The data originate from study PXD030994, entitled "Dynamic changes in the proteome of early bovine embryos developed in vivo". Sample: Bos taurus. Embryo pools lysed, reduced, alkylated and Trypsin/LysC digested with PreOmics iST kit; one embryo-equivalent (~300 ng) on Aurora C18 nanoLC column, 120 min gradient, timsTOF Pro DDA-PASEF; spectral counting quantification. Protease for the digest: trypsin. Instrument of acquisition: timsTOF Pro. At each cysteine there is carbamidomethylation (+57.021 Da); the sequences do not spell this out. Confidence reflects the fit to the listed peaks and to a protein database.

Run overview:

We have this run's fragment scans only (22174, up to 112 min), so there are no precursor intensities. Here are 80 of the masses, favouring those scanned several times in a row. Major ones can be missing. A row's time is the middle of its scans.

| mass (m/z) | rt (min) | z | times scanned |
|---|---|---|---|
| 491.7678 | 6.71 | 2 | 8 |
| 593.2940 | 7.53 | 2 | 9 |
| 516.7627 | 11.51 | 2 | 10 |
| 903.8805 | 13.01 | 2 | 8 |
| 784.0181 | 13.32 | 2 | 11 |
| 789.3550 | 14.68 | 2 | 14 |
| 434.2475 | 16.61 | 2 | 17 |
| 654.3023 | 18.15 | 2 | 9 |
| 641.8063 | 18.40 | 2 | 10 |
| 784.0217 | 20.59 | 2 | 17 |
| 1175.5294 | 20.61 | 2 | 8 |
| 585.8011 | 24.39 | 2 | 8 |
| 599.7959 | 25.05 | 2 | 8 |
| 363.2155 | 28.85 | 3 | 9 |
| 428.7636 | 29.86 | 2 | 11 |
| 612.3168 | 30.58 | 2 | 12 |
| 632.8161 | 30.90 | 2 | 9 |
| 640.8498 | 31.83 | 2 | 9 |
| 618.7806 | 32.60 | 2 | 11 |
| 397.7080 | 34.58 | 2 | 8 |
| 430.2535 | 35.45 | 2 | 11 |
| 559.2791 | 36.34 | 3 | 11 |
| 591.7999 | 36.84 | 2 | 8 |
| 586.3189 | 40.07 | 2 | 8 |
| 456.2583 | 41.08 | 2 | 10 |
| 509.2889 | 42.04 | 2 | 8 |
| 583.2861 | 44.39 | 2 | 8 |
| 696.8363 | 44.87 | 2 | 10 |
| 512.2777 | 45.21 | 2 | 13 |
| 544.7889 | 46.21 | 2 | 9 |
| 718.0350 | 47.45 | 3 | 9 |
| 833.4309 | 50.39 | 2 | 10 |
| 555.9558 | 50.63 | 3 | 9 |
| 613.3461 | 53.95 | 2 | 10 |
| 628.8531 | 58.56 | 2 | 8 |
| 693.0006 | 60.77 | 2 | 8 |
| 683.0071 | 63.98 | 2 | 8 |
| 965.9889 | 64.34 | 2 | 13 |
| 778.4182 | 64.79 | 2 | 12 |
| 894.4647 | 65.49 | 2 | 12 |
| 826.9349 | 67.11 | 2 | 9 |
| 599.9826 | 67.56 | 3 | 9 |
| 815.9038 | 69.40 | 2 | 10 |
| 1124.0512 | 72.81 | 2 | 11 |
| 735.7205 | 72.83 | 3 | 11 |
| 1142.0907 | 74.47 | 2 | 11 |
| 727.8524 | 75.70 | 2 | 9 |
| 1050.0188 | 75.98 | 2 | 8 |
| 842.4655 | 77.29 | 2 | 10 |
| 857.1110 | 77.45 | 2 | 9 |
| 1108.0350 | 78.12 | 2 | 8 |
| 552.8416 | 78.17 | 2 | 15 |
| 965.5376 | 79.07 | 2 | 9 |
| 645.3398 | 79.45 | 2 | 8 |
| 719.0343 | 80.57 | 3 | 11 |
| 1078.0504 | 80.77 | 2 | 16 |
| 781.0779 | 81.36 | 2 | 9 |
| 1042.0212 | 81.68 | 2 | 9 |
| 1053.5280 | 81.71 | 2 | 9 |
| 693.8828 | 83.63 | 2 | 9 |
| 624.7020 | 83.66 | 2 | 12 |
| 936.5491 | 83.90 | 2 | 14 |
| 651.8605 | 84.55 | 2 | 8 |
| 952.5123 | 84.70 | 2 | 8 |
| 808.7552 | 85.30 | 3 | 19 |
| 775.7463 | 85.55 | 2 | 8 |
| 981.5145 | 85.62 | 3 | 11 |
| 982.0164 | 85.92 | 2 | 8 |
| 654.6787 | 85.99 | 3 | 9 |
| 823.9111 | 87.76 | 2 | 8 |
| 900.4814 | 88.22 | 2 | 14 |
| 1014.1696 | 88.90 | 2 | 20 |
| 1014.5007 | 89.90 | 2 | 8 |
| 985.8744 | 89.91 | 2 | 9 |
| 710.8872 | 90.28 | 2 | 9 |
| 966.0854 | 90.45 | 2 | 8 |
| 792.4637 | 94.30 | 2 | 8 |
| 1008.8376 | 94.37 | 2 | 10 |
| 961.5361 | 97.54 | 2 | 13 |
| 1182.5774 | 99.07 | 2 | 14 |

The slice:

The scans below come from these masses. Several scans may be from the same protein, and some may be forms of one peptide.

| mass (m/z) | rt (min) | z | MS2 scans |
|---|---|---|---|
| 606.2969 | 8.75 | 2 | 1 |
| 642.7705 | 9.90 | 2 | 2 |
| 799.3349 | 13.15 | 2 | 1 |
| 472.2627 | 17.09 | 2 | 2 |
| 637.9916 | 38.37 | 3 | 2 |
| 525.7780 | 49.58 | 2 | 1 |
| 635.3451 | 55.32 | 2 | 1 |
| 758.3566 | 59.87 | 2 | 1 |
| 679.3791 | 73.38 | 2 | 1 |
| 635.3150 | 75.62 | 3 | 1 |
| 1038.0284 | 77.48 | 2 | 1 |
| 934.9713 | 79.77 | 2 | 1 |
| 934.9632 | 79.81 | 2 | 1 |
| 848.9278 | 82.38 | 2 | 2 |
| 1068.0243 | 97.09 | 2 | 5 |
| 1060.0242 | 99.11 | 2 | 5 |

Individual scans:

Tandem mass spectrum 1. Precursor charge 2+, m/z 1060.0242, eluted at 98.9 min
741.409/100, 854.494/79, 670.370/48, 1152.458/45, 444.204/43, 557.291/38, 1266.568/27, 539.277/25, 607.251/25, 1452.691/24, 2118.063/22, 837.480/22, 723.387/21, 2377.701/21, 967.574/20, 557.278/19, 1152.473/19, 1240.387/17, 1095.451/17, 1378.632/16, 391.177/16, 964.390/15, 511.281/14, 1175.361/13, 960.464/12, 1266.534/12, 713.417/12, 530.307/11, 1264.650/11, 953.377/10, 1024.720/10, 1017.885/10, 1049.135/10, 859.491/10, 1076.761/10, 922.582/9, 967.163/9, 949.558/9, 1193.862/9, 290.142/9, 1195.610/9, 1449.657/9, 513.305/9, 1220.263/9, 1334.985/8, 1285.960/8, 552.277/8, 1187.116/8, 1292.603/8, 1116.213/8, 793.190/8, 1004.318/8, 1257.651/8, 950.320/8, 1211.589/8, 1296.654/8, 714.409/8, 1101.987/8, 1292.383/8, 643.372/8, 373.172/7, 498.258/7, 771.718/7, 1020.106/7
Putative peptide: SLQDIIAILGMDELSEEDK
Conf.: high, 99%
Peak identities: y3-H2O+ 373.172 | y3+ 391.177 | b4+ 444.204 | b5-H2O+ 539.277 | b5+ 557.291 | y5+ 607.251 | b6+ 670.370 | a7+ 713.417 | b7-H2O+ 723.387 | b7+ 741.409 | b8-NH3+ 837.480 | b8+ 854.494 | b9-H2O+ 949.558 | y8+ 964.390 | b9+ 967.574 | y9+ 1095.451 | y10+ 1152.473 | y12+ 1378.632 | y13+ 1449.657

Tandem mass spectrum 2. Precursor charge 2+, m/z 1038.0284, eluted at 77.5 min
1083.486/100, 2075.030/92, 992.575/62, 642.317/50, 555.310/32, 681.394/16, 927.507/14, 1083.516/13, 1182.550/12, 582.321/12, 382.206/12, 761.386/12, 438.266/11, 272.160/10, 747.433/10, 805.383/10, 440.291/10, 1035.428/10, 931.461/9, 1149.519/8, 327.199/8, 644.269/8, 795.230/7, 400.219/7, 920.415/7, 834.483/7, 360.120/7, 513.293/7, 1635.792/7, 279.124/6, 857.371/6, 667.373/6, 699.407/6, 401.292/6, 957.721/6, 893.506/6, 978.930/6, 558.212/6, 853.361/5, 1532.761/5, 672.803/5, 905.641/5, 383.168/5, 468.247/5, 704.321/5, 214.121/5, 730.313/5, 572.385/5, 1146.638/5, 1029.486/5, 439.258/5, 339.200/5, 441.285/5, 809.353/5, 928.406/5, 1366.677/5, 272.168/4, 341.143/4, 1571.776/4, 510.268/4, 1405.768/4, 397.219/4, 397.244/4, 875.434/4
Putative peptide: AVTQISVDLLDDYPASDPR
Conf.: fairly high, 90%
Peak identities: b3+ 272.160 | y2+ 272.168 | b4-H2O+ 382.206 | b4+ 400.219 | b5+ 513.293 | b6-H2O+ 582.321 | y6+ 642.317 | b7-H2O+ 681.394 | b7+ 699.407 | y7+ 805.383 | y8+ 920.415 | b9+ 927.507 | parent-NH3++ 1029.486 | y9+ 1035.428 | parent+ 2075.030

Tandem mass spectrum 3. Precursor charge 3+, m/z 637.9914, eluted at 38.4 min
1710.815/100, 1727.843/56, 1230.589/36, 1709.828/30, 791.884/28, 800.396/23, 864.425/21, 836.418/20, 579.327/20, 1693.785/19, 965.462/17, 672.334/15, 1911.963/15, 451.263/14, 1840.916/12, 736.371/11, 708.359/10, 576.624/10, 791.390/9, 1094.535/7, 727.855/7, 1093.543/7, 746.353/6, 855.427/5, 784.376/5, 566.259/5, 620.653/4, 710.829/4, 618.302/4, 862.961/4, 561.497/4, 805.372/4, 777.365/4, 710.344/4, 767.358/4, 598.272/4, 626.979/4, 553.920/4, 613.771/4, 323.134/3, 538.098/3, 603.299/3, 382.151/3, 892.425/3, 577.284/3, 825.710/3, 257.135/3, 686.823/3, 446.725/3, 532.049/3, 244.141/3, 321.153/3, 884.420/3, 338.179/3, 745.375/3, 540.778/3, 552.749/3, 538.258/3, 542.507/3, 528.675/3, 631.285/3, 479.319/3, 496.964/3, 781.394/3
Putative peptide: ALQQQLHQEQEQLYR
Conf.: high, 99%
Peak identities: y2-NH3+ 321.153 | y2+ 338.179 | y3+ 451.263 | y8-H2O++ 538.258 | y4+ 579.327 | y10++ 672.334 | y5+ 708.359 | y11-NH3++ 727.855 | y11++ 736.371 | y12-H2O++ 791.390 | y12-NH3++ 791.884 | y12++ 800.396 | y6+ 836.418 | y13-H2O++ 855.427 | y13++ 864.425 | y7+ 965.462 | y8+ 1093.543 | y9+ 1230.589 | y13-H2O+ 1709.828 | y13-NH3+ 1710.815 | y13+ 1727.843 | y14+ 1840.916 | parent+ 1911.963

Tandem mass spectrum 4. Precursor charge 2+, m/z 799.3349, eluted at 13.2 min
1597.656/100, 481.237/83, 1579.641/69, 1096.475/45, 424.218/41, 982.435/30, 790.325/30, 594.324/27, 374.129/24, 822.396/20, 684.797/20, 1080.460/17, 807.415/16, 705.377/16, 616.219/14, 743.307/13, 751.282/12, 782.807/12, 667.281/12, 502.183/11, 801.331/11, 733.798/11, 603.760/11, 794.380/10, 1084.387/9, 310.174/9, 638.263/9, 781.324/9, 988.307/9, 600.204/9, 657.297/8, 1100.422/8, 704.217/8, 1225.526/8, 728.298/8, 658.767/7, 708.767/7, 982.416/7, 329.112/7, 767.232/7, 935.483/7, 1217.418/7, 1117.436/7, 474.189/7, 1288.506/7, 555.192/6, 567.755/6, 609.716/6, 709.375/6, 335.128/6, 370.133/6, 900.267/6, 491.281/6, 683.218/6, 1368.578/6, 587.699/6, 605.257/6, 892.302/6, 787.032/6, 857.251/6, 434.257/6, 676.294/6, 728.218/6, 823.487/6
Putative peptide: NDGSQNCNNLGNYK
Conf.: high, 99%
Peak identities: y2+ 310.174 | b4+ 374.129 | y3+ 424.218 | a5+ 474.189 | y4+ 481.237 | b5+ 502.183 | y5+ 594.324 | b6+ 616.219 | y12-NH3++ 676.294 | y12++ 684.797 | y13-NH3++ 733.798 | parent-H2O++ 790.325 | y7+ 822.396 | y8+ 982.435 | y9+ 1096.475 | b10+ 1117.436 | b12+ 1288.506 | y12+ 1368.578 | parent+ 1597.656

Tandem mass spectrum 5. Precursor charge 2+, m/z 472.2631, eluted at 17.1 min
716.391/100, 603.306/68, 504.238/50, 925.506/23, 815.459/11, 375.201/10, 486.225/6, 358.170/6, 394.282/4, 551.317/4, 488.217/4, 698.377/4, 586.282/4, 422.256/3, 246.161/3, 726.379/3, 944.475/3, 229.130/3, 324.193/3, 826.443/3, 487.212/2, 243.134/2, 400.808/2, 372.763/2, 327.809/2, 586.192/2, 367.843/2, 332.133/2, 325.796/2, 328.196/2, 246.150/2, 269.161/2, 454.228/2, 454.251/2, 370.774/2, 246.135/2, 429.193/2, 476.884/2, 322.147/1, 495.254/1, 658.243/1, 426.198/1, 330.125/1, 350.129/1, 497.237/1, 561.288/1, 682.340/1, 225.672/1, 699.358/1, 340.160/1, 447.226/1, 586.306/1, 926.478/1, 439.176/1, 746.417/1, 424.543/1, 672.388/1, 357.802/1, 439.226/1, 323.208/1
Putative peptide: QVLVEEAR
Conf.: high, 99%
Peak identities: y2-NH3+ 229.130 | b3-H2O+ 323.208 | b3-NH3+ 324.193 | y3-NH3+ 358.170 | y3+ 375.201 | int(VEEA) 429.193 | y4-H2O+ 486.225 | y4-NH3+ 487.212 | y4+ 504.238 | b5-H2O+ 551.317 | y5-NH3+ 586.282 | y5+ 603.306 | b6+ 698.377 | y6-NH3+ 699.358 | y6+ 716.391 | y7+ 815.459

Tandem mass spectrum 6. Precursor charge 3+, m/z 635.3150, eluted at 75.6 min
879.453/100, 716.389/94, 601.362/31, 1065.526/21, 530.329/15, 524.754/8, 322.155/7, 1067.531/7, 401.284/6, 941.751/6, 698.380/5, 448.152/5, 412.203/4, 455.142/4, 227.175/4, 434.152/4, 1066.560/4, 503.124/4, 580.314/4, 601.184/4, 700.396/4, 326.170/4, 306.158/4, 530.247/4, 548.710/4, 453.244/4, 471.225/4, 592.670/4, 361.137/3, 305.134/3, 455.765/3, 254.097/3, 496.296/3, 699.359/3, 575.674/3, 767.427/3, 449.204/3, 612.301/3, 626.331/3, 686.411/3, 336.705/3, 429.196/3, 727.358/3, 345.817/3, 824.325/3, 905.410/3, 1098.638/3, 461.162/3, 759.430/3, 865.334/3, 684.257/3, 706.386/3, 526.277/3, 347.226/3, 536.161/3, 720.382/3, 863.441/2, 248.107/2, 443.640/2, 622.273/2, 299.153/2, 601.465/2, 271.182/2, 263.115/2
Putative peptide: unidentified

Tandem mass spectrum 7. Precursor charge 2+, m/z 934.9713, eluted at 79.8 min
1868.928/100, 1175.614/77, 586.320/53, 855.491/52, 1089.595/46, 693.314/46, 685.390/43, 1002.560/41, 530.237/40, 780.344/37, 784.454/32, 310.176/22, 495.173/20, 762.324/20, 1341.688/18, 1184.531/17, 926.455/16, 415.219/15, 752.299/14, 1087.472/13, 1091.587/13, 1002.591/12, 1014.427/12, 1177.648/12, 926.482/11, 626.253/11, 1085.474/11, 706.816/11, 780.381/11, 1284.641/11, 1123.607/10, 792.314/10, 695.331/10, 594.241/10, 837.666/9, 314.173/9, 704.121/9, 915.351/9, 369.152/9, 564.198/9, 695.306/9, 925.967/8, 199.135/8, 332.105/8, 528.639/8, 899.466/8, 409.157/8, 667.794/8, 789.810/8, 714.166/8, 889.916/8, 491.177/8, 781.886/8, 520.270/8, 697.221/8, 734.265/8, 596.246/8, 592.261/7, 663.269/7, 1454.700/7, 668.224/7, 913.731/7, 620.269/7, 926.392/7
Putative peptide: VVDTDYSSFAVVYIYK
Conf.: high, 99%
Peak identities: y2+ 310.176 | b3+ 314.173 | int(DTD) 332.105 | b4+ 415.219 | int(DTDY) 495.173 | b5+ 530.237 | y4+ 586.320 | y5+ 685.390 | b6+ 693.314 | b7-H2O+ 762.324 | b7+ 780.344 | y6+ 784.454 | y7+ 855.491 | parent-H2O++ 925.967 | parent-NH3++ 926.455 | y8+ 1002.560 | b9+ 1014.427 | b10+ 1085.474 | y9+ 1089.595 | b11+ 1184.531 | y12+ 1454.700 | parent+ 1868.928

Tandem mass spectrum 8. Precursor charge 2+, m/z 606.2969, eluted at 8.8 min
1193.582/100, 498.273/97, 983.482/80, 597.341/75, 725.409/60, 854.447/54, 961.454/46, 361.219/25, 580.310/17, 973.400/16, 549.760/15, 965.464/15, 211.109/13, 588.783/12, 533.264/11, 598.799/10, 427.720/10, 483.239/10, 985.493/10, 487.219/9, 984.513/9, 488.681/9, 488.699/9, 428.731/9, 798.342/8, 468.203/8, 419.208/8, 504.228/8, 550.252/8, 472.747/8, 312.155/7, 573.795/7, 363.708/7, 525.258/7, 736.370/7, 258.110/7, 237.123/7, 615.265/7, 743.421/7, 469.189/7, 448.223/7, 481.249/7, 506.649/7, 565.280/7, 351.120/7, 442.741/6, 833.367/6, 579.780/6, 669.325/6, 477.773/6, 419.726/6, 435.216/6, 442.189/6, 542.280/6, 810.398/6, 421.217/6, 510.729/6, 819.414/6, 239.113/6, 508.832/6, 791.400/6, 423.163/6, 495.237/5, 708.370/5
Putative peptide: EVEEQVHSVR
Conf.: fairly high, 90%
Peak identities: b2-H2O+ 211.109 | y3+ 361.219 | y7-NH3++ 419.208 | y7++ 427.720 | b4-H2O+ 469.189 | y4-NH3+ 481.249 | y8-H2O++ 483.239 | y4+ 498.273 | b9-NH3++ 510.729 | y9-NH3++ 533.264 | y5-NH3+ 580.310 | y5+ 597.341 | b5+ 615.265 | y6-NH3+ 708.370 | y6+ 725.409 | b7-H2O+ 833.367 | y7+ 854.447 | y8-H2O+ 965.464 | y8+ 983.482

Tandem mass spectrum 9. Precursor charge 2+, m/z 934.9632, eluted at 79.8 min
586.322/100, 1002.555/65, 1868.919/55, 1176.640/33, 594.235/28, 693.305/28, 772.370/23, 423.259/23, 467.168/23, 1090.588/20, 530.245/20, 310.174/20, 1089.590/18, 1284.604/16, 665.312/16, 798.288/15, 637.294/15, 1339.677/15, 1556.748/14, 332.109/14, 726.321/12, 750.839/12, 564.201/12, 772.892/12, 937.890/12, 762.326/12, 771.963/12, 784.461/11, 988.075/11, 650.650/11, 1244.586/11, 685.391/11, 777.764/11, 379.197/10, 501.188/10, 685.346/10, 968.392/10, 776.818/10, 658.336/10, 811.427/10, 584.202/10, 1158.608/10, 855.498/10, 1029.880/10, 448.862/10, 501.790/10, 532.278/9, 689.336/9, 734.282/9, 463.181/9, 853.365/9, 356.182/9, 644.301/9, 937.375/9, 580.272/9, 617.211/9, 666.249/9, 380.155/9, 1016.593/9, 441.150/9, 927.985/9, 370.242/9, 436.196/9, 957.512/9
Same precursor as scan 7 and at about the same time. Recurring here: that scan's b6+, y2+, y4+, y5+, y6+, y7+, y8+ and y9+.
Putative peptide: VVDTDYSSFAVVYIYK
Conf.: high, 99%
Peak identities: y2+ 310.174 | int(DTD) 332.109 | y3+ 423.259 | y8++ 501.790 | b5+ 530.245 | y4+ 586.322 | a6+ 665.312 | y5+ 685.391 | b6+ 693.305 | b7-H2O+ 762.326 | y6+ 784.461 | y7+ 855.498 | y8+ 1002.555 | y9+ 1089.590 | y9+ iso1 1090.588 | y10-H2O+ 1158.608 | y10+ 1176.640 | y11+ 1339.677 | parent+ 1868.919

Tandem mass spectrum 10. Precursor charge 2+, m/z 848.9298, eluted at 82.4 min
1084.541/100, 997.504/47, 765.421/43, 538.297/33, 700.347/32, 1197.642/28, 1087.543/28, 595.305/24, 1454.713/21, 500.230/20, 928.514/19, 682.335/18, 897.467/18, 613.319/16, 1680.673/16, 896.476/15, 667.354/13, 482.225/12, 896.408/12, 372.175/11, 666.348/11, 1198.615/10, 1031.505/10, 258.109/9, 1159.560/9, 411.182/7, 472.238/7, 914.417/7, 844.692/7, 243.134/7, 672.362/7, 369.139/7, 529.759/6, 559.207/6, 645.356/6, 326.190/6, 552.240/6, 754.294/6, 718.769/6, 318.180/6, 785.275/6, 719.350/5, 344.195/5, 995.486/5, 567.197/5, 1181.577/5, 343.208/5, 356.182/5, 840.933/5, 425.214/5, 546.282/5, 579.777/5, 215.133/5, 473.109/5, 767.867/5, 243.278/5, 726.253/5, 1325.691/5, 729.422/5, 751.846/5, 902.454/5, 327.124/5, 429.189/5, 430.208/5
Putative peptide: ELEGALSTMVQLYSR
Conf.: high, 99%
Peak identities: b2+ 243.134 | int(EGA) 258.109 | b3+ 372.175 | b4-H2O+ 411.182 | y3+ 425.214 | b4+ 429.189 | a5+ 472.238 | b5-H2O+ 482.225 | b5+ 500.230 | y4+ 538.297 | b6-H2O+ 595.305 | b6+ 613.319 | y5+ 666.348 | b7-H2O+ 682.335 | b7+ 700.347 | y13-NH3++ 719.350 | y6+ 765.421 | y7+ 896.476 | b9-H2O+ 914.417 | y8+ 997.504 | b10+ 1031.505 | y9+ 1084.541 | b11+ 1159.560 | y10+ 1197.642 | y12+ 1325.691 | y13+ 1454.713

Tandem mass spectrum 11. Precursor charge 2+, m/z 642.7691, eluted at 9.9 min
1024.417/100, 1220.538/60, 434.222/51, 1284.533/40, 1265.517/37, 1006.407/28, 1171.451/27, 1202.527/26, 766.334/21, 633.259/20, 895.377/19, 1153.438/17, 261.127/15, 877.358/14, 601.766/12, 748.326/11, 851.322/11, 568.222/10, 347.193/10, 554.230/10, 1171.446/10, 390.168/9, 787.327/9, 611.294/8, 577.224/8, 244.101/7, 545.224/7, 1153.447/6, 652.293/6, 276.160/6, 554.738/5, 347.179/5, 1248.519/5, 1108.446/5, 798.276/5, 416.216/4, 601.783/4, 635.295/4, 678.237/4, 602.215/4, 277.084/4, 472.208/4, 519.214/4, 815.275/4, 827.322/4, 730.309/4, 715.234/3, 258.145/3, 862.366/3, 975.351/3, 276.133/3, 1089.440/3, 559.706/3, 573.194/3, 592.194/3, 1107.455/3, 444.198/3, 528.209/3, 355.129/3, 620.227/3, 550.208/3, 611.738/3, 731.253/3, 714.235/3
Putative peptide: M(ox)ELLCCEGTR
Conf.: low, 40%
Lower-ranked matches: something unlisted - low, 60%
Peak identities: b2+ 277.084 | b3+ 390.168 | y7-H2O+ 877.358 | y7+ 895.377 | parent+ 1284.533

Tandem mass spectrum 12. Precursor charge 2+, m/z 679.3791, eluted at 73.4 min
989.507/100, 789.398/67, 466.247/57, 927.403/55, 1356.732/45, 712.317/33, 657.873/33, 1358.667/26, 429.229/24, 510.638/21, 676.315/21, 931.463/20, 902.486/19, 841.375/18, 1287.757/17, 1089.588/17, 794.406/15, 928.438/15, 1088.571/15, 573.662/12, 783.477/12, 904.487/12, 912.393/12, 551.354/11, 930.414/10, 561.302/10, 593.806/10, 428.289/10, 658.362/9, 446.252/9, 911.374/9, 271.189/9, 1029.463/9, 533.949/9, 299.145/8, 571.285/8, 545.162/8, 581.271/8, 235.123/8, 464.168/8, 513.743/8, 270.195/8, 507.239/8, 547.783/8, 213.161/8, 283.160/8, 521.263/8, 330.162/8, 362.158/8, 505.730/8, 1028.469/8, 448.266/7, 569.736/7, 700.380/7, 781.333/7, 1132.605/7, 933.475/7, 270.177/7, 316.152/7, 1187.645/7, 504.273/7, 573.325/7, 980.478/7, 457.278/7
Putative peptide: GIVVSILDDGIEK
Conf.: high, 99%
Peak identities: b3+ 270.177 | y4-NH3+ 429.229 | y4+ 446.252 | b6-H2O+ 551.354 | y6+ 676.315 | y7+ 789.398 | y8+ 902.486 | y9+ 989.507 | y10+ 1088.571 | y11+ 1187.645

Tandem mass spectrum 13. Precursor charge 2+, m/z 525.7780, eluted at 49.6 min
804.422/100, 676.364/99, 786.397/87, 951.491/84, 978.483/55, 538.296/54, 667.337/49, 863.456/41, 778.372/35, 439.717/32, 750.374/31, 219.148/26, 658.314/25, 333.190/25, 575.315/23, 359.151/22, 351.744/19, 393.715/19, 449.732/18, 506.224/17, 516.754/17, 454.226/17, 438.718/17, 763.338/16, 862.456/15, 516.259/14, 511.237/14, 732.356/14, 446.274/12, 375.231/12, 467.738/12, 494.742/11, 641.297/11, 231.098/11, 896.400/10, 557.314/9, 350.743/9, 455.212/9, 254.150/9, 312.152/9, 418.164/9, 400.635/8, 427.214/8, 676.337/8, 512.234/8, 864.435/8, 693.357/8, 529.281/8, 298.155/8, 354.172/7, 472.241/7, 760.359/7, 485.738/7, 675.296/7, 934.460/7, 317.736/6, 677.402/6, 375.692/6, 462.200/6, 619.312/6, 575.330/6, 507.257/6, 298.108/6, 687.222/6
Putative peptide: VFQTEIWK
Conf.: fairly high, 90%
Peak identities: a2+ 219.148 | y2+ 333.190 | y3+ 446.274 | y7-NH3++ 467.738 | int(QTEI) 472.241 | int(FQTE) 506.224 | y4+ 575.315 | y5+ 676.364 | y6+ 804.422 | y7-NH3+ 934.460 | y7+ 951.491

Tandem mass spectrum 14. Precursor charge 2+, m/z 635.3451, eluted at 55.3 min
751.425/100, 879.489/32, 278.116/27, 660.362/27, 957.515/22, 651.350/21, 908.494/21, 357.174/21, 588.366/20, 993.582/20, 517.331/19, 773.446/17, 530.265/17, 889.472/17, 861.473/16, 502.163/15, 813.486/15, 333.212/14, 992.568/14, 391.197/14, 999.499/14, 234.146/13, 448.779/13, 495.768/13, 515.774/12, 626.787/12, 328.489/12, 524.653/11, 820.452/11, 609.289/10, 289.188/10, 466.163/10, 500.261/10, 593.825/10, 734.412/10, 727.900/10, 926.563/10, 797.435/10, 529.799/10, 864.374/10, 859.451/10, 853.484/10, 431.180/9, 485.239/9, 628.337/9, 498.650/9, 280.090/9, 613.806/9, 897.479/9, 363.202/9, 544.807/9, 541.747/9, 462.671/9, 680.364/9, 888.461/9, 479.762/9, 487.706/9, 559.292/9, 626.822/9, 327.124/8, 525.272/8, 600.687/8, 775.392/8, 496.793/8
Putative peptide: YNLQYALAVSK
Conf.: high, 99%
Peak identities: y2+ 234.146 | b2+ 278.116 | y3+ 333.212 | a3+ 363.202 | b3+ 391.197 | y9++ 496.793 | y5+ 517.331 | y10-H2O++ 544.807 | y6+ 588.366 | parent-NH3++ 626.822 | y7-NH3+ 734.412 | y7+ 751.425 | y8-H2O+ 861.473 | y8+ 879.489 | y9+ 992.568

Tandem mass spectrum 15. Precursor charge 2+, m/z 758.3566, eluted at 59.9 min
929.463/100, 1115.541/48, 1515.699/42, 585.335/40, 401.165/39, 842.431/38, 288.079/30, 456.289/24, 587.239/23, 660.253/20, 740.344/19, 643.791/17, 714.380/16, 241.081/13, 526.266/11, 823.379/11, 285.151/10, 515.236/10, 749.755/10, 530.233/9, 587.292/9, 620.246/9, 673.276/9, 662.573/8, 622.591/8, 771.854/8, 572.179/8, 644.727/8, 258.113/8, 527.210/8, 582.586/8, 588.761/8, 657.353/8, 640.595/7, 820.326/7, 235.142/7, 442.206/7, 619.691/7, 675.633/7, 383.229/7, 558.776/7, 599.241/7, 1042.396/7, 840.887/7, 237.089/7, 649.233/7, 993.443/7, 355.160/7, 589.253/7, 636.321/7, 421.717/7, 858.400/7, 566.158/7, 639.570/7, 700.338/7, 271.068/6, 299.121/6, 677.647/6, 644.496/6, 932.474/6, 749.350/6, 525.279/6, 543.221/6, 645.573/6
Putative peptide: DDGLWSQEEPAIR
Conf.: high, 99%
Peak identities: b3+ 288.079 | b4+ 401.165 | y7++ 421.717 | y4+ 456.289 | y5+ 585.335 | b5+ 587.239 | y6+ 714.380 | parent-H2O++ 749.350 | y7+ 842.431 | y8+ 929.463 | b9-H2O+ 1042.396 | y9+ 1115.541 | parent+ 1515.699

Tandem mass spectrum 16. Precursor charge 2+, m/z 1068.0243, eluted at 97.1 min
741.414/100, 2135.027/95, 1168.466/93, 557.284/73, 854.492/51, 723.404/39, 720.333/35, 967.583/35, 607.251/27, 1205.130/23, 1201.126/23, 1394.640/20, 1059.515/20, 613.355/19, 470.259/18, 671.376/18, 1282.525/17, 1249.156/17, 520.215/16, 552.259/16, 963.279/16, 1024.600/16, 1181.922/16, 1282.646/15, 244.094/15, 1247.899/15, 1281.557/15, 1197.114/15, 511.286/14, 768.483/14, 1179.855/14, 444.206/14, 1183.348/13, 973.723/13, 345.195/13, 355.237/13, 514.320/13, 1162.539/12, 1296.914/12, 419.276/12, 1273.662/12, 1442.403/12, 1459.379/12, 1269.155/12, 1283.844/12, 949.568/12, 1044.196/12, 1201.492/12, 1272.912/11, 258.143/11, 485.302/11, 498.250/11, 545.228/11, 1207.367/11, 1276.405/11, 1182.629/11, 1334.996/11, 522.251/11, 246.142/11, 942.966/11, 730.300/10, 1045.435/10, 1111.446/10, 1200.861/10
Relative to scan 1, this peptide measures about 16.00 Da heavier. Recurring here: scan 1's b4+, b5+, b7+, b8+, b9+ and y5+. Shifted by that mass: scan 1's y9+ to 1111.446, y10+ to 1168.466, y12+ to 1394.640.
Putative peptide: SLQDIIAILGM(ox)DELSEEDK
Conf.: high, 99%
Peak identities: b4+ 444.206 | int(LQDI) 470.259 | y4+ 520.215 | b5+ 557.284 | y5+ 607.251 | y6+ 720.333 | b7-H2O+ 723.404 | b7+ 741.414 | b8+ 854.492 | b9-H2O+ 949.568 | b9+ 967.583 | b10+ 1024.600 | parent-NH3++ 1059.515 | y9+ 1111.446 | y10+ 1168.466 | y11+ 1281.557 | y12+ 1394.640 | parent+ 2135.027

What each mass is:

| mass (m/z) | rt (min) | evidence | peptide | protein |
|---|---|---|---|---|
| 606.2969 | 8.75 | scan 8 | EVEEQVHSVR | KIF2C |
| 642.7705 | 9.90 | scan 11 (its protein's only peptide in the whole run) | M(ox)ELLCCEGTR (only a guess) | CCND3, if the peptide is right (rests on one peptide) |
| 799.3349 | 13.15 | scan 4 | NDGSQNCNNLGNYK | Heterogeneous nuclear ribonucleoproteins A2/B1 (A0A3Q1NDV9) |
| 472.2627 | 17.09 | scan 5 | QVLVEEAR | RALB |
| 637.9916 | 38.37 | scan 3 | ALQQQLHQEQEQLYR | PGS1 |
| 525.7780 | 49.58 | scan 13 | VFQTEIWK | GPR89A |
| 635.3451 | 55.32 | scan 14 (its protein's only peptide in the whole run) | YNLQYALAVSK | PWP2 (rests on one peptide) |
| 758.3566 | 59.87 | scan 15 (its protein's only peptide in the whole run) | DDGLWSQEEPAIR | CRIPTO (rests on one peptide) |
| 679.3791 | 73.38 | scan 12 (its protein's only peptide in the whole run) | GIVVSILDDGIEK | FURIN (rests on one peptide) |
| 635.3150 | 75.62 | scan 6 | unassigned | - |
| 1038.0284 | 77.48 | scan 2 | AVTQISVDLLDDYPASDPR | NUP133 |
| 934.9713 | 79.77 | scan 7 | VVDTDYSSFAVVYIYK | LCN15 |
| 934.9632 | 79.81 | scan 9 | VVDTDYSSFAVVYIYK | LCN15 |
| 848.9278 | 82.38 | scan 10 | ELEGALSTMVQLYSR | LCN15 |
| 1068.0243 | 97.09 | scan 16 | SLQDIIAILGM(ox)DELSEEDK | ATP5F1B |
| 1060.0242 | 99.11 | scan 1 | SLQDIIAILGMDELSEEDK | ATP5F1B |

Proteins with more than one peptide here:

- Scans 7, 9 and 10: 2 peptides of Lipocalin 15 (LCN15, A0AAA9T3V5). These scans cover residues 111-141 of its 184 residues.